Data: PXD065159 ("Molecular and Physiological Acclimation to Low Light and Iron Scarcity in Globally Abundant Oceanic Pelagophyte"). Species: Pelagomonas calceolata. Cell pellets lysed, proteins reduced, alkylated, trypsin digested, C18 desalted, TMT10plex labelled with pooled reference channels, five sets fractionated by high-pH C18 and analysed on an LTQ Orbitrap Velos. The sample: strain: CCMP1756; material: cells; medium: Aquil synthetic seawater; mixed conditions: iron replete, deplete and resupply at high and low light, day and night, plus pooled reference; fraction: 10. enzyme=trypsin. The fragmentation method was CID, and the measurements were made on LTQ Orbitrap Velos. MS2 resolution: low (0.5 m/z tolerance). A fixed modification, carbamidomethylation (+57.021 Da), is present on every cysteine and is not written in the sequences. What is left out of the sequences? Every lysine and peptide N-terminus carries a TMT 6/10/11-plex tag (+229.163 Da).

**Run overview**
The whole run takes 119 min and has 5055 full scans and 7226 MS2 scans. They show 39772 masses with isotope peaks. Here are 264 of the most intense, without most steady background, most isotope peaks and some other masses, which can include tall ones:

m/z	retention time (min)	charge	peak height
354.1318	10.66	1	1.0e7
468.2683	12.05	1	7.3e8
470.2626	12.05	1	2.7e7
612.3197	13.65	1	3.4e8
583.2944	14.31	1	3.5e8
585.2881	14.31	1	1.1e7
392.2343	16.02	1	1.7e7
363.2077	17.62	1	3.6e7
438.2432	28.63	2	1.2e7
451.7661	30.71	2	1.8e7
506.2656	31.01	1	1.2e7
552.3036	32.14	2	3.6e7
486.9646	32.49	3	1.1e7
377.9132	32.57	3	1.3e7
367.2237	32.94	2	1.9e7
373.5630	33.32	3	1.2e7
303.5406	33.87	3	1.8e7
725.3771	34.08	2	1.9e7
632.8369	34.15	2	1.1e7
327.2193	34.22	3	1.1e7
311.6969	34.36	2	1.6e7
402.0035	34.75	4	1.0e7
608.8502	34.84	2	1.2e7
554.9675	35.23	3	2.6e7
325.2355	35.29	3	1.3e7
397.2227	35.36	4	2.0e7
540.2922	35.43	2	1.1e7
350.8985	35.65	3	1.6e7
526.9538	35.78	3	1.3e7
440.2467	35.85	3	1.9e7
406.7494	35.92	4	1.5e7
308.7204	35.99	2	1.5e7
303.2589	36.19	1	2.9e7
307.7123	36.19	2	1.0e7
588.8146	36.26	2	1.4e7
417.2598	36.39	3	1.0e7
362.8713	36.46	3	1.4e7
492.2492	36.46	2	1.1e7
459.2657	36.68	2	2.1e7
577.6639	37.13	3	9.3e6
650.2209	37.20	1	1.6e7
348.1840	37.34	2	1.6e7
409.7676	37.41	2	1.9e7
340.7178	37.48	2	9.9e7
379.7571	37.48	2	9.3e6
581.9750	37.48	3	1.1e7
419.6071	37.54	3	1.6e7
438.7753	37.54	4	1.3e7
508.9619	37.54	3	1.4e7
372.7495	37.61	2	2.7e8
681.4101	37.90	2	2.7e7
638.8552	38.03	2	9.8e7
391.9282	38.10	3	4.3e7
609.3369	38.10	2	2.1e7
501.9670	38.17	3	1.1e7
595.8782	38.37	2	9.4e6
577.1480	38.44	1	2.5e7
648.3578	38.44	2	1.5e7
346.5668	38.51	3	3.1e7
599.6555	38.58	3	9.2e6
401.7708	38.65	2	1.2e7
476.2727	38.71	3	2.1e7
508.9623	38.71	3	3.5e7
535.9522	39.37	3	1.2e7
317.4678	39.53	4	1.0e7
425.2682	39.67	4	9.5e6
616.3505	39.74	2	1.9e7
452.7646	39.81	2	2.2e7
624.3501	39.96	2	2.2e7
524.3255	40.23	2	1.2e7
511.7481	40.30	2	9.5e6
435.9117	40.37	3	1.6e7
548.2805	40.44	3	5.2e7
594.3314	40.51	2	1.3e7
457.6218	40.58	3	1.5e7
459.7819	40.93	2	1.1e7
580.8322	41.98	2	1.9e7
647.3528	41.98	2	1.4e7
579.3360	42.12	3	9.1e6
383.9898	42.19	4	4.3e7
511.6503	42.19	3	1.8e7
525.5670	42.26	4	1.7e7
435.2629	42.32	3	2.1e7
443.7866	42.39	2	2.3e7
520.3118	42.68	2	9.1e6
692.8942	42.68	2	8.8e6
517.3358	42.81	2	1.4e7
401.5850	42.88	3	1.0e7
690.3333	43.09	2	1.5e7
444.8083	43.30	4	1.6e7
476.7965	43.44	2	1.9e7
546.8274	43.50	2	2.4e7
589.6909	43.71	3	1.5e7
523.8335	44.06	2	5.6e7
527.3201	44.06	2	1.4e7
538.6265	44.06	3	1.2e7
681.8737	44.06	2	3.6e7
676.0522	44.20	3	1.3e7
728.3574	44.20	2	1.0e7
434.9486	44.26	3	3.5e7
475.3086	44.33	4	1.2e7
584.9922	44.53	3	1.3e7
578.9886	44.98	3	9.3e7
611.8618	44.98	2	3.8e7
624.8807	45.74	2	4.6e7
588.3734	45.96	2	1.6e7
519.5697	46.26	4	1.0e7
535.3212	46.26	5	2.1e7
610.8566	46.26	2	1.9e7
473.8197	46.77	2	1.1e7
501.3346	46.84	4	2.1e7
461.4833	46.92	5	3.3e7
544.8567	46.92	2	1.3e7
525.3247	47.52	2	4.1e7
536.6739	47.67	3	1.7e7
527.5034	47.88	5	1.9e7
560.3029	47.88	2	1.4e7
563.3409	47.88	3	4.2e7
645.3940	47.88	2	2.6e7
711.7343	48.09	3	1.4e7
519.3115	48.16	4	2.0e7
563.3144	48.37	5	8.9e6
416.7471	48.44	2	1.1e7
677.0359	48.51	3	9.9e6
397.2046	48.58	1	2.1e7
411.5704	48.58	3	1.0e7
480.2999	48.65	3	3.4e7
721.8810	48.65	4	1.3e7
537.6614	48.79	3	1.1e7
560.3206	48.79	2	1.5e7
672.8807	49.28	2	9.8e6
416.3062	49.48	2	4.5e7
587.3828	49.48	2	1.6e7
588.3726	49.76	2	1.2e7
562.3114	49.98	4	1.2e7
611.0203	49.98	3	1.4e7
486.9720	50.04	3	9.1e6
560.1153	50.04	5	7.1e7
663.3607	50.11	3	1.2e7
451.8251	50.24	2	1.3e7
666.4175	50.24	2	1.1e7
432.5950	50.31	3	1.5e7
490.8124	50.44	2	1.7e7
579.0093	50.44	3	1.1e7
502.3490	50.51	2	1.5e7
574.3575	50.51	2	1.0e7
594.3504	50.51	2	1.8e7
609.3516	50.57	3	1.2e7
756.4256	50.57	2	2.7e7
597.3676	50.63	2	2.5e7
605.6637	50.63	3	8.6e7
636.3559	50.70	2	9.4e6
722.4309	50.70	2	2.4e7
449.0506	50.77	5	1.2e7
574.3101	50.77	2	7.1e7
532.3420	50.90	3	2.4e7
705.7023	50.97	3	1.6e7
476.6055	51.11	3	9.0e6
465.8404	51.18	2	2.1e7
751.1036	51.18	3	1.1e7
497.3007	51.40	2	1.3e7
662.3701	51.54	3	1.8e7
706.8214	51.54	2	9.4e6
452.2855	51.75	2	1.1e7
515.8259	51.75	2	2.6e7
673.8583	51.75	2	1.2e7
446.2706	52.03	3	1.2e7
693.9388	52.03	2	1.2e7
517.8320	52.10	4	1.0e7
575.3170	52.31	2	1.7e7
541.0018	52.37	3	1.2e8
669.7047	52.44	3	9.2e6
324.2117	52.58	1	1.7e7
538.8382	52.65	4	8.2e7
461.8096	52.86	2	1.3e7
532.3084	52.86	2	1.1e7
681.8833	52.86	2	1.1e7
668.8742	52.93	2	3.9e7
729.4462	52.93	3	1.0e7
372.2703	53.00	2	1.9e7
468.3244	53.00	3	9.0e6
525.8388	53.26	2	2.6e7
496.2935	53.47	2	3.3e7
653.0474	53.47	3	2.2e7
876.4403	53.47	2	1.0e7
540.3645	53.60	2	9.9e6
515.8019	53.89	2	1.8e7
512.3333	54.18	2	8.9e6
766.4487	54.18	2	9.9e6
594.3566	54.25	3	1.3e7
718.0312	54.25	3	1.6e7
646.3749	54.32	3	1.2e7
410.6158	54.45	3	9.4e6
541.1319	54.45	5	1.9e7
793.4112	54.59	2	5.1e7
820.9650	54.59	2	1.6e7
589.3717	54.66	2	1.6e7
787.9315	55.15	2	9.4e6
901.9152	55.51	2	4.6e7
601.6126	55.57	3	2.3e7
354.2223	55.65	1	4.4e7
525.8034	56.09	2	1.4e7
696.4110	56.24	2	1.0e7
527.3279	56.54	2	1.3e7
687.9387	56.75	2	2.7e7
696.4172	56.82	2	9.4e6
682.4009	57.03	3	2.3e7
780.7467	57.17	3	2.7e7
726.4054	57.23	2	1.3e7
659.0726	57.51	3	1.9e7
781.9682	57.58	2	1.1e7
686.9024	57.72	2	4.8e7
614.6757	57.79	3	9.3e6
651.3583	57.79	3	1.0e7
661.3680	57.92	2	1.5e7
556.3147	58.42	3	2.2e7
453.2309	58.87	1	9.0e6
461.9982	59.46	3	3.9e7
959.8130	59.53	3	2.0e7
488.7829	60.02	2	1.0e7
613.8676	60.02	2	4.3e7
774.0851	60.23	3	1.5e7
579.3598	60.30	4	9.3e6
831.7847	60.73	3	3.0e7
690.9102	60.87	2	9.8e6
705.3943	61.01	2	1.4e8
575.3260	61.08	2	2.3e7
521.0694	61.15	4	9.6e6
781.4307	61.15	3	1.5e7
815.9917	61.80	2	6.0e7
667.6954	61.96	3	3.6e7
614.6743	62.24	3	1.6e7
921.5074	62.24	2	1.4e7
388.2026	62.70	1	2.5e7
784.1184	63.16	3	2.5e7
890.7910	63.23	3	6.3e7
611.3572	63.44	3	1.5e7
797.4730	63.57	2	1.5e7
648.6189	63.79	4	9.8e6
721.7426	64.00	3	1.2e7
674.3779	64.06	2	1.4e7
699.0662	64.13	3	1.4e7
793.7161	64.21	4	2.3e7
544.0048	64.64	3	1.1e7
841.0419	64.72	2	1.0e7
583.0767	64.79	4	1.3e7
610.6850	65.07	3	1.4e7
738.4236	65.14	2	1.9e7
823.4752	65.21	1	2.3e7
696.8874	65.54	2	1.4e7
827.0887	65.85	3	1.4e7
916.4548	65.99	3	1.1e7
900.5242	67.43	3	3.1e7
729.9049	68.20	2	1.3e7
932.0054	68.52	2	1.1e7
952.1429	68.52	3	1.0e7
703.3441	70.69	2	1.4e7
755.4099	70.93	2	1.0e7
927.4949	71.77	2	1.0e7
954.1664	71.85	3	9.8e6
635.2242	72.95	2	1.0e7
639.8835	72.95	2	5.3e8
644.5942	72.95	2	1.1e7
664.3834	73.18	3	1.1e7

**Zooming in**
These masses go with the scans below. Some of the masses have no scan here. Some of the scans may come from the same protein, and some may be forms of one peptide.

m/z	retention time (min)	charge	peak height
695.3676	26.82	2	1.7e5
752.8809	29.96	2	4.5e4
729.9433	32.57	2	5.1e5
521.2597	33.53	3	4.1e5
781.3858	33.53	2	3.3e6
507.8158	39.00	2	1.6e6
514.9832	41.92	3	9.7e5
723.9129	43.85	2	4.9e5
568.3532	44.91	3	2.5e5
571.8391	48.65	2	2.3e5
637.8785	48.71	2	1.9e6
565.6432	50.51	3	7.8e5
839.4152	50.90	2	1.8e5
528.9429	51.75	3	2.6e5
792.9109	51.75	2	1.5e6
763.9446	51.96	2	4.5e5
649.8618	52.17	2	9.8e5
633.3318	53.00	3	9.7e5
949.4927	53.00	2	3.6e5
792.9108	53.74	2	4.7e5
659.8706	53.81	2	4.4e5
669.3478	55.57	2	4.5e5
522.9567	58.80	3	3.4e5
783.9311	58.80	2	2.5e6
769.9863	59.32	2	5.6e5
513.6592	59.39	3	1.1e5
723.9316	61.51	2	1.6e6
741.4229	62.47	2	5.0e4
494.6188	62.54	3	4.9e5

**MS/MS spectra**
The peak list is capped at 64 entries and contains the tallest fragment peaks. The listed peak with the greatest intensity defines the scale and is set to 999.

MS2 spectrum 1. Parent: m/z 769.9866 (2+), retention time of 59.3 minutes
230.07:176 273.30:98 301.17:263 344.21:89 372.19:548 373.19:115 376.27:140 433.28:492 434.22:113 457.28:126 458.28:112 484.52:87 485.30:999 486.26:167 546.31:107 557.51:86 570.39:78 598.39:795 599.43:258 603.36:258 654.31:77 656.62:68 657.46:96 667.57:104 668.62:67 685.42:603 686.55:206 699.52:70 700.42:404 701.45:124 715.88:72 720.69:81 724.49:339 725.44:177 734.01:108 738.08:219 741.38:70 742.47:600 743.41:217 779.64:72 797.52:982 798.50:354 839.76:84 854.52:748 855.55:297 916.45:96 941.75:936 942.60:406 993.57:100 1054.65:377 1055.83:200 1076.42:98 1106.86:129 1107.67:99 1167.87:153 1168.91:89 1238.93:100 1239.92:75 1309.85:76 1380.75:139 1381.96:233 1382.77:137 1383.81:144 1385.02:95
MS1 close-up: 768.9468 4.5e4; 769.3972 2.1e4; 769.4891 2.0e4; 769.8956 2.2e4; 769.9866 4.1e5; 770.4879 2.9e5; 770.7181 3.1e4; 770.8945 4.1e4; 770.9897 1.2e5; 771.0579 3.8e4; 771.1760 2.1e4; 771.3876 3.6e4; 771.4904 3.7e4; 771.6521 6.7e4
Possible sequences:
#1 AALLSGPPGIGK	99%
Matched peaks: a1+ 273.30 | b1+ 301.17 | a2+ 344.21 | b2+ 372.19 | b2+ iso1 373.19 | y1+ 376.27 | y2+ 433.28 | y2+ iso1 434.22 | a3+ 457.28 | b3+ 485.30 | b3+ iso1 486.26 | y3+ 546.31 | a4+ 570.39 | b4+ 598.39 | b4+ iso1 599.43 | y4+ 603.36 | a5+ 657.46 | b5+ 685.42 | b5+ iso1 686.55 | y5+ 700.42 | y5+ iso1 701.45 | b6-H2O+ 724.49 | b6-H2O+ iso1 725.44 | b6+ 742.47 | b6+ iso1 743.41 | y6+ 797.52 | y6+ iso1 798.50 | y7+ 854.52 | y7+ iso1 855.55 | y8+ 941.75 | y8+ iso1 942.60 | b9+ 993.57 | y9+ 1054.65 | y9+ iso1 1055.83

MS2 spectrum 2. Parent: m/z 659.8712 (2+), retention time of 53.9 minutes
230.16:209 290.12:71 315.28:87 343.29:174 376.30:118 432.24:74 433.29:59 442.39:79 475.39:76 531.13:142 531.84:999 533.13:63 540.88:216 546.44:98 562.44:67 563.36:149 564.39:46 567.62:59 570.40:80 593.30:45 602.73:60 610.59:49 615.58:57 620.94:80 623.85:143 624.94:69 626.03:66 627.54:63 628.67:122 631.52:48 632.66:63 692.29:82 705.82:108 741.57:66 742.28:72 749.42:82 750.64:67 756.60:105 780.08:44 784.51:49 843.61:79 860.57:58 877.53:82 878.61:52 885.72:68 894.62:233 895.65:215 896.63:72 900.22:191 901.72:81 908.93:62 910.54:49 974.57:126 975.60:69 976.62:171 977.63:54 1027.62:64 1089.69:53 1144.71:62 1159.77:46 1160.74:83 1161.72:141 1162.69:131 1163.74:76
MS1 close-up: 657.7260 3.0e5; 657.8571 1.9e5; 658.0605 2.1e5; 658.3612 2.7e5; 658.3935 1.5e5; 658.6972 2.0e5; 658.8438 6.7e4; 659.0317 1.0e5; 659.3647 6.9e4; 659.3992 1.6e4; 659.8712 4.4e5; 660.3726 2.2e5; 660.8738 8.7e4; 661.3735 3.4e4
Possible sequences:
#1 LVQGESMLGR	99%
Matched peaks: a1+ 315.28 | b1+ 343.29 | b2+ 442.39 | y5+ 563.36 | y5+ iso1 564.39 | b3+ 570.40 | b4+ 627.54 | y6+ 692.29 | y7+ 749.42 | b5+ 756.60 | b6+ 843.61 | y8+ 877.53 | y8+ iso1 878.61 | b7+ 974.57 | b7+ iso1 975.60 | y9+ 976.62 | y9+ iso1 977.63 | b9+ 1144.71

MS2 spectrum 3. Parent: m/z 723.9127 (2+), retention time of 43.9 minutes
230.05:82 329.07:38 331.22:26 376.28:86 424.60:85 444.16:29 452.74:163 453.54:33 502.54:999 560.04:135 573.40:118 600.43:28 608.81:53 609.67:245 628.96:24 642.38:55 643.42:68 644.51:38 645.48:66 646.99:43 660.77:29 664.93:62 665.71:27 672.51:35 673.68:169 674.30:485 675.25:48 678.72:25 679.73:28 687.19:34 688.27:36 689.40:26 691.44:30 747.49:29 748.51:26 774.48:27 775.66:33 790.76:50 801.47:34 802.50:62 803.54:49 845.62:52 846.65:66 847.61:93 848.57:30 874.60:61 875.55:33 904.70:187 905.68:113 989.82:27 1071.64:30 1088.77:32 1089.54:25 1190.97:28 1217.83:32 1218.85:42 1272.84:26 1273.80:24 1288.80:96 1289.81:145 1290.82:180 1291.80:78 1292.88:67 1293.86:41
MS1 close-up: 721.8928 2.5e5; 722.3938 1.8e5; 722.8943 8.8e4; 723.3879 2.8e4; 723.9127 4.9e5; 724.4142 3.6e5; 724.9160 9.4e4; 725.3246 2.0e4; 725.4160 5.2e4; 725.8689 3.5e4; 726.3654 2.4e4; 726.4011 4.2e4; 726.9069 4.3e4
Possible sequences: no confident match

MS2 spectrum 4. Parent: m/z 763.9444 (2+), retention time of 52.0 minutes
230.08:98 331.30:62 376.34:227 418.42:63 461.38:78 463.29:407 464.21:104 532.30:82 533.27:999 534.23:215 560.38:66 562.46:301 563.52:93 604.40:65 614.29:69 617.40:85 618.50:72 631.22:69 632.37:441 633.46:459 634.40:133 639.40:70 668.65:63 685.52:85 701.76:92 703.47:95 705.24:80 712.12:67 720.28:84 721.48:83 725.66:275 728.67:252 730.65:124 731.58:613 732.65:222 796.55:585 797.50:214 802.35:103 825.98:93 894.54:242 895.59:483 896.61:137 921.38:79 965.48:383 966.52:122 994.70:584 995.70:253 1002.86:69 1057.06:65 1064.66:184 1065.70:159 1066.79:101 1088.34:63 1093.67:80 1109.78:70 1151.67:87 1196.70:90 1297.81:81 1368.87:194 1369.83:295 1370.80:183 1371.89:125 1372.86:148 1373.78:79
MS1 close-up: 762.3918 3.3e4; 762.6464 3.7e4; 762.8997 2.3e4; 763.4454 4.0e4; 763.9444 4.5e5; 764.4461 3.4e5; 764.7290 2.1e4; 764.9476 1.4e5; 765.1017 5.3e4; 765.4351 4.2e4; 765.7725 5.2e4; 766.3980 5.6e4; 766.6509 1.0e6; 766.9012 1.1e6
Possible sequences:
#1 TSDVVYAVSK	99%
Matched peaks: b1+ 331.30 | y1+ 376.34 | b2+ 418.42 | y2+ 463.29 | y2+ iso1 464.21 | b3+ 533.27 | b3+ iso1 534.23 | y3+ 562.46 | y3+ iso1 563.52 | a4+ 604.40 | b4-H2O+ 614.29 | b4+ 632.37 | y4+ 633.46 | y4+ iso1 634.40 | a5+ 703.47 | b5+ 731.58 | b5+ iso1 732.65 | y5+ 796.55 | y5+ iso1 797.50 | b6+ 894.54 | y6+ 895.59 | y6+ iso1 896.61 | b7+ 965.48 | b7+ iso1 966.52 | y7+ 994.70 | y7+ iso1 995.70 | b8+ 1064.66 | y8+ 1109.78 | b9+ 1151.67 | y9+ 1196.70

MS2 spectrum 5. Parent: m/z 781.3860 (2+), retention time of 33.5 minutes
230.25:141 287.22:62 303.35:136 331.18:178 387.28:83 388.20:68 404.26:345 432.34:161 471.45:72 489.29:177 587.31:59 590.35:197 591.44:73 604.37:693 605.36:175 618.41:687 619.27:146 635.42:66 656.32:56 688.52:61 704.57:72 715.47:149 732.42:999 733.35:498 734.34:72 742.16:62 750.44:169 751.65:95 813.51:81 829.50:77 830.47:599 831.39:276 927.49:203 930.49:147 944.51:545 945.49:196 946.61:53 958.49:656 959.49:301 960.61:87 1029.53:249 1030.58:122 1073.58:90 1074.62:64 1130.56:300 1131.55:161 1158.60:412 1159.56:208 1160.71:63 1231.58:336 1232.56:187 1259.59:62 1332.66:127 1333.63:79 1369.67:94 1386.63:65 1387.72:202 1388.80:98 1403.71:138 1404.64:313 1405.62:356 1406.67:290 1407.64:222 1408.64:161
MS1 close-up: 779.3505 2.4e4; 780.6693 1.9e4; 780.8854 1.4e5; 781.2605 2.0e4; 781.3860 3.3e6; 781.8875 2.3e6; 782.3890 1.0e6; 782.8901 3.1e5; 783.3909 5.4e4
Possible sequences:
#1 TTGENPEAETQR	99%
Matched peaks: a1+ or y2+ 303.35 | b1+ 331.18 | y3-NH3+ 387.28 | y3+ 404.26 | b2+ 432.34 | b3-H2O+ 471.45 | b3+ 489.29 | y5-NH3+ 587.31 | a4+ 590.35 | y5+ 604.37 | y5+ iso1 605.36 | b4+ 618.41 | b4+ iso1 619.27 | b5-NH3+ or y6-H2O+ 715.47 | b5+ 732.42 | y6+ 733.35 | y6+ iso1 734.34 | y7-NH3+ 813.51 | b6+ 829.50 | y7+ 830.47 | y7+ iso1 831.39 | y8-NH3+ 927.49 | a7+ 930.49 | y8+ 944.51 | y8+ iso1 945.49 | b7+ 958.49 | b7+ iso1 959.49 | b8+ 1029.53 | b8+ iso1 1030.58 | y9+ 1073.58 | y9+ iso1 1074.62 | y10+ 1130.56 | y10+ iso1 1131.55 | b9+ 1158.60 | b9+ iso1 1159.56 | y11+ 1231.58 | y11+ iso1 1232.56 | b10+ 1259.59 | b11-H2O+ 1369.67 | b11+ 1387.72 | b11+ iso1 1388.80

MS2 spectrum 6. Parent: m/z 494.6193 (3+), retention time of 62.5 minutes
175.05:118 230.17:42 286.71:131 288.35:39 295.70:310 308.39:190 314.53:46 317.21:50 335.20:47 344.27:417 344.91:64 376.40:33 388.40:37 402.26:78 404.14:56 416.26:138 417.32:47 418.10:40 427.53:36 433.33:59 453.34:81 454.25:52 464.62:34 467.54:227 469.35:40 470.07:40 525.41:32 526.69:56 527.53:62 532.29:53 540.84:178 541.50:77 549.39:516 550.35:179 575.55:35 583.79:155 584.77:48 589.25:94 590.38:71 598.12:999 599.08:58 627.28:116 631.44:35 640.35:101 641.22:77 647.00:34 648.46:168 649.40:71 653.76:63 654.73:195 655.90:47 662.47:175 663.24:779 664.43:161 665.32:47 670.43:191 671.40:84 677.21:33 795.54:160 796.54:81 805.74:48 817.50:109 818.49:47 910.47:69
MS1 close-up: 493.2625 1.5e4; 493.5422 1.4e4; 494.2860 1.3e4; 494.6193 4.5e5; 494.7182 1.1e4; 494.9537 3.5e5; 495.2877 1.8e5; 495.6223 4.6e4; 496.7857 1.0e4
Possible sequences:
#1 SVRDFVFNLR	99%
Matched peaks: y1+ 175.05 | b3++ 286.71 | y2+ 288.35 | b1+ 317.21 | b4++ 344.27 | a2+ 388.40 | y3+ 402.26 | b2+ 416.26 | b2+ iso1 417.32 | b6++ 467.54 | b7++ 540.84 | y4+ 549.39 | y4+ iso1 550.35 | y9++ 583.79 | b8++ 598.12 | y5-NH3+ 631.44 | y5+ 648.46 | y5+ iso1 649.40 | b9++ 654.73 | b4-NH3+ 670.43 | b4-NH3+ iso1 671.40 | y6+ 795.54 | y6+ iso1 796.54 | b5-NH3+ 817.50 | b5-NH3+ iso1 818.49 | y7+ 910.47

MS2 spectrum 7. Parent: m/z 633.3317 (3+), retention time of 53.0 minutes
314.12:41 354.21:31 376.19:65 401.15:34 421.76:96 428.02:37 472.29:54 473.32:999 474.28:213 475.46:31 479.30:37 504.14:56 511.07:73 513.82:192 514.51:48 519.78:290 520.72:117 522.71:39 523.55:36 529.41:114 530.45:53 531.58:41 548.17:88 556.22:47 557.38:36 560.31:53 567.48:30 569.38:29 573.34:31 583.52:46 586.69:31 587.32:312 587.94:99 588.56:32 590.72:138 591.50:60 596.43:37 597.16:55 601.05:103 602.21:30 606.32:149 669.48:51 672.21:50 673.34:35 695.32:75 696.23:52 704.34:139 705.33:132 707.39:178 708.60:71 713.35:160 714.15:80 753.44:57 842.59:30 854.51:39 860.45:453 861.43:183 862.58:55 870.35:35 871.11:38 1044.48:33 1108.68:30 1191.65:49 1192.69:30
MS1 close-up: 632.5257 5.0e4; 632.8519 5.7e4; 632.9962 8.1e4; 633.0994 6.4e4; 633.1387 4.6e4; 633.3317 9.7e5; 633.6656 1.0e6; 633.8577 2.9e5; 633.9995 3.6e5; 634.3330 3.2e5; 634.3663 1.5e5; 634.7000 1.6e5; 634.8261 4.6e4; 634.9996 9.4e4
Possible sequences:
#1 LDAPSM[Oxidation]PSFSM[Oxidation]PK	99%
Matched peaks: y4++ 354.21 | y1+ 376.19 | b6-H2O++ 421.76 | y2+ 473.32 | y2+ iso1 474.28 | b7++ 479.30 | b8-H2O++ 513.82 | y7++ 519.78 | b3+ 529.41 | b3+ iso1 530.45 | b9-H2O++ 587.32 | b9++ 596.43 | b11-H2O++ 704.34 | y4+ 707.39 | b5+ or b11++ 713.35 | y5+ 854.51 | b6+ 860.45 | b6+ iso1 861.43 | b8+ 1044.48 | b9+ 1191.65 | b9+ iso1 1192.69

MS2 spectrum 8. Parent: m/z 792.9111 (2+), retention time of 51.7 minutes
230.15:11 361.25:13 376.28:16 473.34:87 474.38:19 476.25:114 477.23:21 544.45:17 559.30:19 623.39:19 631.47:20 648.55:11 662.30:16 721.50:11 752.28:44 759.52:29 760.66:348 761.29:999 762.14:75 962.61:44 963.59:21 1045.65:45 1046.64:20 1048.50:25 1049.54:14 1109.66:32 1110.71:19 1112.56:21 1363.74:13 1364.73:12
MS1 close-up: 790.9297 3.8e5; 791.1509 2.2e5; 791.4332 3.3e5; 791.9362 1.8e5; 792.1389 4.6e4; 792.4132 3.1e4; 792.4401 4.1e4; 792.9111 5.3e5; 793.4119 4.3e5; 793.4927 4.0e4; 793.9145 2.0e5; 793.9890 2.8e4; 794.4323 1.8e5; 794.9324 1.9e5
Possible sequences:
#1 MDM[Oxidation]PSFSAPK	99%
Matched peaks: b1+ 361.25 | y1+ 376.28 | y2+ 473.34 | y2+ iso1 474.38 | b2+ 476.25 | b2+ iso1 477.23 | y3+ 544.45 | y4+ 631.47 | y7+ 962.61 | y7+ iso1 963.59 | y8+ 1109.66 | y8+ iso1 1110.71 | b8+ 1112.56

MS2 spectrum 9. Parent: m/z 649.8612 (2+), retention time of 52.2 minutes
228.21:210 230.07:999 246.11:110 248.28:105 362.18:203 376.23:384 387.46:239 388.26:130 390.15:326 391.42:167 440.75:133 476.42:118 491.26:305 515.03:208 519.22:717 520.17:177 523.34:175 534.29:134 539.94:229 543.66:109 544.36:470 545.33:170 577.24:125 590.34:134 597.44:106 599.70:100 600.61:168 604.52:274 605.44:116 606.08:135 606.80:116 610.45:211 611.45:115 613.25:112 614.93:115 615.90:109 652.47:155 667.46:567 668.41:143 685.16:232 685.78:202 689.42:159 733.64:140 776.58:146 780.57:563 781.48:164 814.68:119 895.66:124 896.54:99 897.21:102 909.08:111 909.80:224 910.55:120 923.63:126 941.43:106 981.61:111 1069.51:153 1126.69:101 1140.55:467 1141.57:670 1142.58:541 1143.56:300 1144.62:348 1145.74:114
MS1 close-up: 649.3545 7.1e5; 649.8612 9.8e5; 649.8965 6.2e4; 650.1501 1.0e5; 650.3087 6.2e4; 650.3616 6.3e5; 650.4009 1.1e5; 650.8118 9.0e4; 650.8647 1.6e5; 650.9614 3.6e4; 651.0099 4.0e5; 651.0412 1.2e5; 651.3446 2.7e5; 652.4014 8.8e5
Possible sequences:
#1 CELGSFK	99%
Matched peaks: a1+ 362.18 | y1+ 376.23 | b1+ 390.15 | a2+ 491.26 | b2+ 519.22 | b2+ iso1 520.17 | y2+ 523.34 | y3+ 610.45 | y4+ 667.46 | y4+ iso1 668.41 | b4+ 689.42 | b5+ 776.58 | y5+ 780.57 | y5+ iso1 781.48 | b6+ 923.63

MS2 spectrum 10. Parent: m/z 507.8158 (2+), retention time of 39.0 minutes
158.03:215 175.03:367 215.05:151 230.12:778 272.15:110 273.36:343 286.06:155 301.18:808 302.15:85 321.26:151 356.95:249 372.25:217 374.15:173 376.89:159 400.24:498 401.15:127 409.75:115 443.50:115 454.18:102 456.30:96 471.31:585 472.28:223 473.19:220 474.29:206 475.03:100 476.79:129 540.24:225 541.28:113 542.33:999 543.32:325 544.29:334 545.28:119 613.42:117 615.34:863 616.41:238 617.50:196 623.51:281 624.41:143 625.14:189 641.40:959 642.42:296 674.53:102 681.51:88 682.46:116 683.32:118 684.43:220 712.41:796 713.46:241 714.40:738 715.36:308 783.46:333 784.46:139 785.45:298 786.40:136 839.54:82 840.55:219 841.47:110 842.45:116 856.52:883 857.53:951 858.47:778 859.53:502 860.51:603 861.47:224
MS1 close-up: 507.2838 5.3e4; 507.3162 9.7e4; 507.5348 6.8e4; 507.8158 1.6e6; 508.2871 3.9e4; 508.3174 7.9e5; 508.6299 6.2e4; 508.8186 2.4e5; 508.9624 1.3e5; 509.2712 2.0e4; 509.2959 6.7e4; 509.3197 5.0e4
Possible sequences:
#1 AVAAVAAGR	99%
Matched peaks: y1-NH3+ 158.03 | y1+ 175.03 | y2-NH3+ 215.05 | b1+ 301.18 | a2+ 372.25 | y4+ 374.15 | b2+ 400.24 | b2+ iso1 401.15 | b3+ 471.31 | b3+ iso1 472.28 | b4+ 542.33 | b4+ iso1 543.32 | y6+ 544.29 | y6+ iso1 545.28 | a5+ 613.42 | y7+ 615.34 | y7+ iso1 616.41 | b5+ 641.40 | b5+ iso1 642.42 | b6+ 712.41 | b6+ iso1 713.46 | y8+ 714.40 | y8+ iso1 715.36 | b7+ 783.46 | b7+ iso1 784.46 | b8+ 840.55 | b8+ iso1 841.47

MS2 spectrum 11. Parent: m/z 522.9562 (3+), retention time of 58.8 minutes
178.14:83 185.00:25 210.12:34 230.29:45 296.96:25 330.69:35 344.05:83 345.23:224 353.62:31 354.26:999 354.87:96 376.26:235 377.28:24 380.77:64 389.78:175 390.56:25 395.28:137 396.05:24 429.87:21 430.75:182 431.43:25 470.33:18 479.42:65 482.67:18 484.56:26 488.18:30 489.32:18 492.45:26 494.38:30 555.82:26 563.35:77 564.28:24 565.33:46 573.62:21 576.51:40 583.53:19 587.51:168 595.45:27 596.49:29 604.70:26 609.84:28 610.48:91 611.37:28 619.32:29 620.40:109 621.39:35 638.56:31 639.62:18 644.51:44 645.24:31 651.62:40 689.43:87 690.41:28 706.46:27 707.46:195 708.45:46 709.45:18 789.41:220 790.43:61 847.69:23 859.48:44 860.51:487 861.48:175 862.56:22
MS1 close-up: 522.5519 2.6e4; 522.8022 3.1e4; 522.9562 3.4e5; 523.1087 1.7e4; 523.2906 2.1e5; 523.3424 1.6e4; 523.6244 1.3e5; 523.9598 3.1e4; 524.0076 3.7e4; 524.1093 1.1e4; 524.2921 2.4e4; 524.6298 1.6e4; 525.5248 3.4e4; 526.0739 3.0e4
Possible sequences:
#1 FDAPEAPSFK	99%
Matched peaks: y4++ 354.26 | y1+ 376.26 | y5++ 389.78 | b5++ 395.28 | b6++ 430.75 | b3+ 563.35 | b3+ iso1 564.28 | b9-H2O++ or y9-NH3++ 587.51 | y3+ 610.48 | y3+ iso1 611.37 | y4-H2O+ 689.43 | y4+ 707.46 | y4+ iso1 708.45 | b5+ 789.41 | b5+ iso1 790.43 | b6+ 860.51 | b6+ iso1 861.48

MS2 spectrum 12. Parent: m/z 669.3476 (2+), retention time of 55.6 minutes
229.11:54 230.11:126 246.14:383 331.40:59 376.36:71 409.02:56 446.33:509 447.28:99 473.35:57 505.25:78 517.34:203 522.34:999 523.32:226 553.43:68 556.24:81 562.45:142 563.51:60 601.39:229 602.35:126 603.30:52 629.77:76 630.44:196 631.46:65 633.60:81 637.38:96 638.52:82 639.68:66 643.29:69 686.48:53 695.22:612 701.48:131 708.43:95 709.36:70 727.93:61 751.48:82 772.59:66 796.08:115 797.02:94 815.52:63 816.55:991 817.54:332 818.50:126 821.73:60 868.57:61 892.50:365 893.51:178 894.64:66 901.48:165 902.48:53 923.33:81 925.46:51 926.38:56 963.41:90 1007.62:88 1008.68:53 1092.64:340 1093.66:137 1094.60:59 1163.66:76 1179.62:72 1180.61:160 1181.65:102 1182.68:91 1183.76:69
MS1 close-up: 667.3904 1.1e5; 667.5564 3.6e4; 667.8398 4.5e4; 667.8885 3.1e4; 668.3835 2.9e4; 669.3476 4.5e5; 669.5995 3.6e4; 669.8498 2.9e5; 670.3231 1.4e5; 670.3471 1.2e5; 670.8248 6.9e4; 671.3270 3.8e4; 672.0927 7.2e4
Possible sequences:
#1 TDAIADFEAR	99%
Matched peaks: y2-NH3+ 229.11 | y2+ 246.14 | b1+ 331.40 | b2+ 446.33 | b2+ iso1 447.28 | y4-NH3+ 505.25 | b3+ 517.34 | y4+ 522.34 | y4+ iso1 523.32 | b4+ 630.44 | b4+ iso1 631.46 | y5+ 637.38 | b5+ 701.48 | y6+ 708.43 | b6+ 816.55 | b6+ iso1 817.54 | y8+ 892.50 | y8+ iso1 893.51 | y9+ 1007.62 | y9+ iso1 1008.68 | b8+ 1092.64 | b8+ iso1 1093.66 | b9+ 1163.66

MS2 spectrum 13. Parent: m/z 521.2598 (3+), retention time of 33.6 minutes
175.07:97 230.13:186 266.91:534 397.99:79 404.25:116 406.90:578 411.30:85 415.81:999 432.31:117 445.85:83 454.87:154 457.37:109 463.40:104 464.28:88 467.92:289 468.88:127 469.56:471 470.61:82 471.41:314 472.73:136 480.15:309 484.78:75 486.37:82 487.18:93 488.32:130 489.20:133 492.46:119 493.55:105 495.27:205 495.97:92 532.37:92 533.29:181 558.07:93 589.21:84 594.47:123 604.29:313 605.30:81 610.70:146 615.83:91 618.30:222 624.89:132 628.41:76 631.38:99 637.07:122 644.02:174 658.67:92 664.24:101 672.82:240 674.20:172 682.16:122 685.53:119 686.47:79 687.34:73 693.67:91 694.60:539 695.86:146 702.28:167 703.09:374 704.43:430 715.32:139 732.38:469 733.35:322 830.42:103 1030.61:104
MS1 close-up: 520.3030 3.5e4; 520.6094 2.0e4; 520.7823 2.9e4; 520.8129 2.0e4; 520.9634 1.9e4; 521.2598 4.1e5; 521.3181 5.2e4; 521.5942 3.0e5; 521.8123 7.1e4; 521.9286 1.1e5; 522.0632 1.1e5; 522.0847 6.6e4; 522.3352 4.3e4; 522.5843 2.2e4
Same neutral mass as scan 5, in a different charge state and at about the same time. Recurring here: that scan's b2+, b3+, b4+, b5+, y3+, y5+ and y7+.
Possible sequences:
#1 TTGENPEAETQR	99%
Matched peaks: y1+ 175.07 | y3+ 404.25 | y7++ 415.81 | b2+ 432.31 | y8++ 472.73 | b7++ 480.15 | b3+ 489.20 | y4+ 533.29 | y5+ 604.29 | y5+ iso1 605.30 | b4+ 618.30 | b11-H2O++ 685.53 | b11++ 694.60 | b5-NH3+ or y6-H2O+ 715.32 | b5+ 732.38 | y7+ 830.42

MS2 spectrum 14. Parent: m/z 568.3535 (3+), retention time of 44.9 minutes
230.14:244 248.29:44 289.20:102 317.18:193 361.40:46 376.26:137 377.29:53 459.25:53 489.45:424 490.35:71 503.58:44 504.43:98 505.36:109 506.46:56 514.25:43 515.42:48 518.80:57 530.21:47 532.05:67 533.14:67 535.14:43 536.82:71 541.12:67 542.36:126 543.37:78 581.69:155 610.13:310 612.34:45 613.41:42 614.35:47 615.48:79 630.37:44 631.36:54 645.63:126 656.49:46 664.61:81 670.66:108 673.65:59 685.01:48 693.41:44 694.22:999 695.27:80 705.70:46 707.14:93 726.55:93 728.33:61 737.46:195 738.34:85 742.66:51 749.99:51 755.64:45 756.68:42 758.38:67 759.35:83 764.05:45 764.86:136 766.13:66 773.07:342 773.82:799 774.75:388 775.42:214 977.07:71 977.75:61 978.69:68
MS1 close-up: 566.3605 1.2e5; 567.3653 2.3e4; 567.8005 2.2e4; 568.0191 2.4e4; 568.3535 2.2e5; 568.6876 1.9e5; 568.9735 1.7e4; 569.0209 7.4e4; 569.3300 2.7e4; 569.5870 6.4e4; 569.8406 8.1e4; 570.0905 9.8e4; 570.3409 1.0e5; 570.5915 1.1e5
Possible sequences:
#1 SPAGPSPFKK	99%
Matched peaks: a1+ 289.20 | b1+ 317.18 | y1+ 376.26 | y4++ 489.45 | b4+ 542.36 | y6++ 581.69 | y7++ 610.13 | y8++ 645.63 | b9++ 664.61 | y9++ 694.22 | b6+ 726.55 | y4+ 977.75

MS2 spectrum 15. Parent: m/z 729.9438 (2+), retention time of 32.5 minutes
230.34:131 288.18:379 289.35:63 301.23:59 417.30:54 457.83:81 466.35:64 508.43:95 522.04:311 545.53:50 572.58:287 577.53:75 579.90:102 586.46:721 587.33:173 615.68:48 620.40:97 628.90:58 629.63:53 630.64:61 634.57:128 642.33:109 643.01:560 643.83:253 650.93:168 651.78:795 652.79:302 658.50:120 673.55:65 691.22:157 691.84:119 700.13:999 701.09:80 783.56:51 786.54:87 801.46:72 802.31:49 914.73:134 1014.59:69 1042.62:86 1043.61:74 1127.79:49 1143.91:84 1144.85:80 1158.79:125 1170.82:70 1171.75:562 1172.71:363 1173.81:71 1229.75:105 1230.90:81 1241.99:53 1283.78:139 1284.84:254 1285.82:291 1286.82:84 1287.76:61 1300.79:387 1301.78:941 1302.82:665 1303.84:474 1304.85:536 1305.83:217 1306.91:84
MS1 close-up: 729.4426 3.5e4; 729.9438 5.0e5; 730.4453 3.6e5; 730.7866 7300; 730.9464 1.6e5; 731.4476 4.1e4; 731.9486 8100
Possible sequences:
#1 AKQQQELR	95%
Matched peaks: y2+ 288.18 | b1+ 301.23 | y3+ 417.30 | b4++ 457.83 | b5++ 522.04 | y4+ 545.53 | y7++ 579.90 | b6++ 586.46 | a2+ 630.64 | b7++ 643.01 | b2+ 658.50 | y5+ 673.55 | y6-H2O+ 783.56 | b3+ 786.54 | y6+ 801.46 | b4+ 914.73 | b5+ 1042.62 | y7+ 1158.79 | b6+ 1171.75 | b6+ iso1 1172.71 | b7+ 1284.84

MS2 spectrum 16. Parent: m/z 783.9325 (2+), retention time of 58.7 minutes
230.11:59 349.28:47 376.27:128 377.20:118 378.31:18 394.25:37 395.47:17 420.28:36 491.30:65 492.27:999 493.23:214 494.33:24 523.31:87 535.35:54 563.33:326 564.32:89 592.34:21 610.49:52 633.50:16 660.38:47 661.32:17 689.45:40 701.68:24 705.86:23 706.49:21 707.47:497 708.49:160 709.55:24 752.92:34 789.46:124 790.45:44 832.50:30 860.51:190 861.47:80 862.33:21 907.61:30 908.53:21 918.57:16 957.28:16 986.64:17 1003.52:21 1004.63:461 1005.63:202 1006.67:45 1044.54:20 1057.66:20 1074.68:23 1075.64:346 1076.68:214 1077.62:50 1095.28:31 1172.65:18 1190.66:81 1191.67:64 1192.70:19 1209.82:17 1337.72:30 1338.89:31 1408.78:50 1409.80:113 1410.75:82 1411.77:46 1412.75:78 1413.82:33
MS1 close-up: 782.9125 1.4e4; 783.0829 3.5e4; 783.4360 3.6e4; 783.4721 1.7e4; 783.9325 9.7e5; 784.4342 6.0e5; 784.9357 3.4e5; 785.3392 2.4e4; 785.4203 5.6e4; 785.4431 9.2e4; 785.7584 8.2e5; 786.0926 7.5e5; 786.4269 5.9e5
Same neutral mass as scan 11, at another charge and at about the same time. Shared peaks include scan 11's b3+, b5+, b6+, y1+, y3+ and y4+.
Possible sequences:
#1 FDAPEAPSFK	99%
Matched peaks: a1+ 349.28 | y1+ 376.27 | b2+ 492.27 | b2+ iso1 493.23 | y2+ 523.31 | a3+ 535.35 | b3+ 563.33 | b3+ iso1 564.32 | y3-H2O+ 592.34 | y3+ 610.49 | b4+ 660.38 | b4+ iso1 661.32 | y4-H2O+ 689.45 | y4+ 707.47 | y4+ iso1 708.49 | b5+ 789.46 | b5+ iso1 790.45 | a6+ 832.50 | b6+ 860.51 | b6+ iso1 861.47 | y6+ 907.61 | y6+ iso1 908.53 | y7-H2O+ 986.64 | y7+ 1004.63 | y7+ iso1 1005.63 | b8+ 1044.54 | y8-H2O+ 1057.66 | y8+ 1075.64 | y8+ iso1 1076.68 | y9-H2O+ 1172.65 | y9+ 1190.66 | b9+ 1191.67 | b9+ iso1 1192.70

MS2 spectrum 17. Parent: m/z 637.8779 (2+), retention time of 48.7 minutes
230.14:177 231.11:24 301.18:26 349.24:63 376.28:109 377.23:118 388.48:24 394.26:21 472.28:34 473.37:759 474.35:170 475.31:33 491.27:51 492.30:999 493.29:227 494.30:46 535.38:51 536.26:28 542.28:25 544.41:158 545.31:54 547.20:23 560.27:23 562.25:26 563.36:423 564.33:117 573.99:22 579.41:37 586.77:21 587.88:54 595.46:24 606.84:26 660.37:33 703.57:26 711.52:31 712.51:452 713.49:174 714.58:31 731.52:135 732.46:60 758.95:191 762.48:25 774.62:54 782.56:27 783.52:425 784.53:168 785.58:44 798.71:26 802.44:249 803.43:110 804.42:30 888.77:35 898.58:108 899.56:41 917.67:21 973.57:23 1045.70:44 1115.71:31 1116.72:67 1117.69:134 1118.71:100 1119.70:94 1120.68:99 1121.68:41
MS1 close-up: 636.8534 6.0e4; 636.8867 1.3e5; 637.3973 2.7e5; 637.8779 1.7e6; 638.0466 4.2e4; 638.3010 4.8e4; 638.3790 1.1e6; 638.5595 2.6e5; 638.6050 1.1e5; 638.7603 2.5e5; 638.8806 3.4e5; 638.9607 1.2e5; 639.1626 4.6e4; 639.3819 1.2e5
Possible sequences:
#1 FDAPAAPK	99%
Matched peaks: a1+ 349.24 | y1+ 376.28 | b1+ 377.23 | y2+ 473.37 | b2+ 492.30 | b2+ iso1 493.29 | a3+ 535.38 | y3+ 544.41 | b3+ 563.36 | b3+ iso1 564.33 | b4+ 660.37 | y5+ 712.51 | y5+ iso1 713.49 | b5+ 731.52 | b5+ iso1 732.46 | y6+ 783.52 | y6+ iso1 784.53 | b6+ 802.44 | b6+ iso1 803.43 | y7+ 898.58 | b7+ 899.56

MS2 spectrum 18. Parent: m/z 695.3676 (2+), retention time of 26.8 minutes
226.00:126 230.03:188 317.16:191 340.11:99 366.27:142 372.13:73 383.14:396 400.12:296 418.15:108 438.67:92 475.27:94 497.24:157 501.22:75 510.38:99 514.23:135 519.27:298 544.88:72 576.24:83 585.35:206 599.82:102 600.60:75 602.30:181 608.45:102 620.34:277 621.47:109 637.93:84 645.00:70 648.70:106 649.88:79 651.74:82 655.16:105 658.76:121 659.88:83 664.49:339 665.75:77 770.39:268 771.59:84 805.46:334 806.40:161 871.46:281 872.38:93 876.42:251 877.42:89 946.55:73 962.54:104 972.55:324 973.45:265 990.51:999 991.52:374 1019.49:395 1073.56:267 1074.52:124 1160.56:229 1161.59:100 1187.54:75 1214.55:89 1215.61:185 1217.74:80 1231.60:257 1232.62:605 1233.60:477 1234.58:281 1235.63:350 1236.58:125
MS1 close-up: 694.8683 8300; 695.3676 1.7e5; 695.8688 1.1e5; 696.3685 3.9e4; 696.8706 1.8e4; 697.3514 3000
Possible sequences:
#1 STTTANANPQR	99%
Matched peaks: b1+ 317.16 | y3+ or b2-H2O+ 400.12 | b2+ 418.15 | y4-NH3+ 497.24 | b3-H2O+ 501.22 | y4+ 514.23 | b3+ 519.27 | y5+ 585.35 | b4-H2O+ 602.30 | b4+ 620.34 | b4+ iso1 621.47 | y7+ 770.39 | y7+ iso1 771.59 | b6+ 805.46 | b6+ iso1 806.40 | y8+ 871.46 | y8+ iso1 872.38 | b7+ 876.42 | b7+ iso1 877.42 | a8+ 962.54 | y9+ 972.55 | b8+ 990.51 | b8+ iso1 991.52 | y10+ 1073.56 | y10+ iso1 1074.52 | a10+ 1187.54 | b10+ 1215.61

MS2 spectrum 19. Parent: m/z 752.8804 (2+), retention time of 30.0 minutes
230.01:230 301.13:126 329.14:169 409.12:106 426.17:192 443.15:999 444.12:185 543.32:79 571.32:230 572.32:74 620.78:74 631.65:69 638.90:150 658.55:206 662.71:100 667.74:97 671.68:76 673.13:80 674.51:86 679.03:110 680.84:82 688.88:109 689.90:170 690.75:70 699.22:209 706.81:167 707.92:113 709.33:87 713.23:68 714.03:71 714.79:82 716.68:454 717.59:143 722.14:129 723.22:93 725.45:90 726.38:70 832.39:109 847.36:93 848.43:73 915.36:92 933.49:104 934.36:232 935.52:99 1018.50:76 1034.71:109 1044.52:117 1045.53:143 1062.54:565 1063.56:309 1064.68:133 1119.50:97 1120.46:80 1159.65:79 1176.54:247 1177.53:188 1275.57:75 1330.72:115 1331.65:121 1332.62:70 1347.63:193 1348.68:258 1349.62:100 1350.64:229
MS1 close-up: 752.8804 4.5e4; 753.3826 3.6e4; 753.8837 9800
Possible sequences:
#1 VNQSSSTEGPNR	99%
Matched peaks: a1+ 301.13 | b1+ 329.14 | b2-NH3+ or y4-NH3+ 426.17 | y4+ or b2+ 443.15 | a3+ 543.32 | b3+ 571.32 | b4+ 658.55 | y6+ 673.13 | b6+ 832.39 | y8+ 847.36 | b7-H2O+ 915.36 | b7+ 933.49 | y9+ 934.36 | y9+ iso1 935.52 | b8-H2O+ or y10-H2O+ 1044.52 | b8-NH3+ or y10-NH3+ 1045.53 | y10+ or b8+ 1062.54 | b9+ 1119.50 | b9+ iso1 1120.46 | y11-NH3+ 1159.65 | y11+ 1176.54 | y11+ iso1 1177.53 | b11+ 1330.72

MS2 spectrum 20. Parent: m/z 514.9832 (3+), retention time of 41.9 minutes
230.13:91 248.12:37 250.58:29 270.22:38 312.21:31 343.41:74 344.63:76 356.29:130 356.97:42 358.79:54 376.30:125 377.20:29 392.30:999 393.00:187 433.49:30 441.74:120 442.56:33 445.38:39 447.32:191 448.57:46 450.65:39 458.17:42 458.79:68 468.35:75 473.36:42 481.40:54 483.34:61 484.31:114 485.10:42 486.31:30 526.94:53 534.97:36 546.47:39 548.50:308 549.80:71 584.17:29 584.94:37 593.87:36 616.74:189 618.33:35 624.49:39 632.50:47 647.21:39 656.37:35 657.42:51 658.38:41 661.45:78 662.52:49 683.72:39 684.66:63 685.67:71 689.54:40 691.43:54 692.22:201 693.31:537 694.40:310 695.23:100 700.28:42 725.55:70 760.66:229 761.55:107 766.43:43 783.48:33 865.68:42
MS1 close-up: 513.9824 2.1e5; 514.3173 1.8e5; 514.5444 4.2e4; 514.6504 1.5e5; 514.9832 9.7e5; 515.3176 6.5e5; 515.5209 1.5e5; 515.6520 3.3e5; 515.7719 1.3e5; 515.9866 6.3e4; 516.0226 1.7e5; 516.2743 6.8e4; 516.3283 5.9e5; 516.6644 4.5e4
Possible sequences:
#1 NRPADVITAK	99%
Matched peaks: y1+ 376.30 | y1+ iso1 377.20 | b5++ 392.30 | b6++ 441.74 | y2+ 447.32 | y3+ 548.50 | y4+ 661.45 | y5+ 760.66 | y5+ iso1 761.55 | b5+ 783.48

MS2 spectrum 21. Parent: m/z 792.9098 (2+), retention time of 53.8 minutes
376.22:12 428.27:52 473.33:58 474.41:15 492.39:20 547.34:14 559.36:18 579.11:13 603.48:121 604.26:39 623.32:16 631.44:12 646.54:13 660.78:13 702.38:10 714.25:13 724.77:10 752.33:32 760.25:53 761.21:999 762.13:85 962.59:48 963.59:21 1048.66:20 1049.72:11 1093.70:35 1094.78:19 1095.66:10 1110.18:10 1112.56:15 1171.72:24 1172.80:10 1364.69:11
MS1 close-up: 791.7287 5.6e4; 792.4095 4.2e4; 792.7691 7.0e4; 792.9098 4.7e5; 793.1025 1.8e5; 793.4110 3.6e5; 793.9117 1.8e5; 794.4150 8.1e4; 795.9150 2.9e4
The same precursor as scan 8, but 2 min later. A modification may sit on another residue here, which would move the fragments between the two sites. The peaks in common include scan 8's b8+, y2+, y4+ and y7+.
Possible sequences:
#1 M[Oxidation]DMPSFSAPK	98%
Matched peaks: y2+ 473.33 | b3+ 623.32 | y4+ 631.44 | b4-H2O+ 702.38 | y7+ 962.59 | y7+ iso1 963.59 | y8+ 1093.70 | y8+ iso1 1094.78 | b8+ 1112.56

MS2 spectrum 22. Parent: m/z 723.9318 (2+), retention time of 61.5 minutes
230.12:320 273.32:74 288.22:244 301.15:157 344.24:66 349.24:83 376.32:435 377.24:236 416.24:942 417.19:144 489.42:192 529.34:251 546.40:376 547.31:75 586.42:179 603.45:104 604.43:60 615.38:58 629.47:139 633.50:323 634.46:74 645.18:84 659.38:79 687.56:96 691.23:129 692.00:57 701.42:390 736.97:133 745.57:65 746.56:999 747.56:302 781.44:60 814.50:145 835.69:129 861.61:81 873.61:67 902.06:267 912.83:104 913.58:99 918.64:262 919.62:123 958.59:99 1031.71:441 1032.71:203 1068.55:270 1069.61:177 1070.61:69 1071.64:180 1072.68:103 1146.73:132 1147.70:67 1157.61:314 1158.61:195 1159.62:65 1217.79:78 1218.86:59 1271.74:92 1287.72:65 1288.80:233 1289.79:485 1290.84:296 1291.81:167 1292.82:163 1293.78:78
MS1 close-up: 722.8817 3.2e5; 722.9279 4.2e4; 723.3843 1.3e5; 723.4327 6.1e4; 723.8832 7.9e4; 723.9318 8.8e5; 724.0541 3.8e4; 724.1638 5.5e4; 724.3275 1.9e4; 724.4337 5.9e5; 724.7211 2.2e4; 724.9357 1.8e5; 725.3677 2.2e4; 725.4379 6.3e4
Possible sequences:
#1 ADLGDLSGLK	99%
Matched peaks: a1+ 273.32 | b1+ 301.15 | y1+ 376.32 | b2+ 416.24 | b2+ iso1 417.19 | y2+ 489.42 | b3+ 529.34 | y3+ 546.40 | y3+ iso1 547.31 | b4+ 586.42 | y4-H2O+ 615.38 | y4+ 633.50 | y4+ iso1 634.46 | b5+ 701.42 | y5+ 746.56 | y5+ iso1 747.56 | b6+ 814.50 | y6+ 861.61 | a7+ 873.61 | y7+ 918.64 | y7+ iso1 919.62 | b8+ 958.59 | y8+ 1031.71 | y8+ iso1 1032.71 | b9+ 1071.64 | b9+ iso1 1072.68 | y9+ 1146.73 | y9+ iso1 1147.70

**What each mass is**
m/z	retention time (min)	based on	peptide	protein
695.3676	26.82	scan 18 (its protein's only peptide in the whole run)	STTTANANPQR	WWE domain-containing protein (A0A8J2SXQ7) (rests on one peptide)
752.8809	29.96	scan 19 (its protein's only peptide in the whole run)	VNQSSSTEGPNR	UBC core domain-containing protein (A0A8J2WT31) (rests on one peptide)
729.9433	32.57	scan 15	AKQQQELR	Uncharacterized protein (A0A8J2SJY7)
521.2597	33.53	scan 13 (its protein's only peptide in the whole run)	TTGENPEAETQR	Thioredoxin domain-containing protein (A0A8J2SRH4) (rests on one peptide)
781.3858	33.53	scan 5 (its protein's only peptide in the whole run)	TTGENPEAETQR	Thioredoxin domain-containing protein (A0A8J2SRH4) (rests on one peptide)
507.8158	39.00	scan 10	AVAAVAAGR	3-isopropylmalate dehydratase (A0A7S4E7L2)
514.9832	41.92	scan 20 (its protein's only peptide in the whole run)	NRPADVITAK	SSD domain-containing protein (A0A8J2X058) (rests on one peptide)
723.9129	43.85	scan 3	not assigned	-
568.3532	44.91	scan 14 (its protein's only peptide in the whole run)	SPAGPSPFKK	Uncharacterized protein (A0A6S8T4P3) (rests on one peptide)
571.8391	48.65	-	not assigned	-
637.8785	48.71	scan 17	FDAPAAPK	Uncharacterized protein (A0A8J2SJY7)
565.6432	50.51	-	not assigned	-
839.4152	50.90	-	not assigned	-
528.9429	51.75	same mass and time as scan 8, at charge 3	MDM[Oxidation]PSFSAPK	a variant or close relative of Uncharacterized protein (A0A8J2SJY7)
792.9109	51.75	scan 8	MDM[Oxidation]PSFSAPK	a variant or close relative of Uncharacterized protein (A0A8J2SJY7)
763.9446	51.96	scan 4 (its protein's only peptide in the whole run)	TSDVVYAVSK	RNA helicase (A0A7S3ZWQ0) (rests on one peptide)
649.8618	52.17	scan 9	CELGSFK	protochlorophyllide reductase (A0A8J2SMP4)
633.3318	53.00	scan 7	LDAPSM[Oxidation]PSFSM[Oxidation]PK	a variant or close relative of Uncharacterized protein (A0A8J2SJY7)
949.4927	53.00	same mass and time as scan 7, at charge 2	LDAPSM[Oxidation]PSFSM[Oxidation]PK	a variant or close relative of Uncharacterized protein (A0A8J2SJY7)
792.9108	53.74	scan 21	M[Oxidation]DMPSFSAPK	a variant or close relative of Uncharacterized protein (A0A8J2SJY7)
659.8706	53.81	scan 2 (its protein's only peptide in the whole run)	LVQGESMLGR	Cyclic nucleotide-binding domain-containing protein (A0A8J2SKX1) (rests on one peptide)
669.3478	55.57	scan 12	TDAIADFEAR	3-isopropylmalate dehydratase (A0A7S4E7L2)
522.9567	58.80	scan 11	FDAPEAPSFK	a variant or close relative of Uncharacterized protein (A0A8J2SJY7)
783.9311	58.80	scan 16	FDAPEAPSFK	a variant or close relative of Uncharacterized protein (A0A8J2SJY7)
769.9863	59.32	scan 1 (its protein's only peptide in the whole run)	AALLSGPPGIGK	Replication factor C subunit 1 (A0A7S3ZNL0) (rests on one peptide)
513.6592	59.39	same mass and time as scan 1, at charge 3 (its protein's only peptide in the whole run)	AALLSGPPGIGK	Replication factor C subunit 1 (A0A7S3ZNL0) (rests on one peptide)
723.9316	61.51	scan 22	ADLGDLSGLK	protochlorophyllide reductase (A0A8J2SMP4)
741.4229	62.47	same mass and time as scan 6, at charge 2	SVRDFVFNLR	protochlorophyllide reductase (A0A8J2SMP4)
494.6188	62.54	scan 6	SVRDFVFNLR	protochlorophyllide reductase (A0A8J2SMP4)

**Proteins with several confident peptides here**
- Scans 6, 9 and 22: 3 peptides of protochlorophyllide reductase (PECAL_2P31500, A0A8J2SMP4). These scans cover residues 129-145 and 229-238 of its 403 residues.
- Scans 7, 8, 11, 15, 16, 17 and 21: 5 peptides of Uncharacterized protein (PECAL_2P14040, A0A8J2SJY7) or of its close relatives.
- Scans 10 and 12: 2 peptides of 3-isopropylmalate dehydratase (PCAL00307_LOCUS10087, A0A7S4E7L2). These scans cover residues 406-414 and 760-769 of its 801 residues.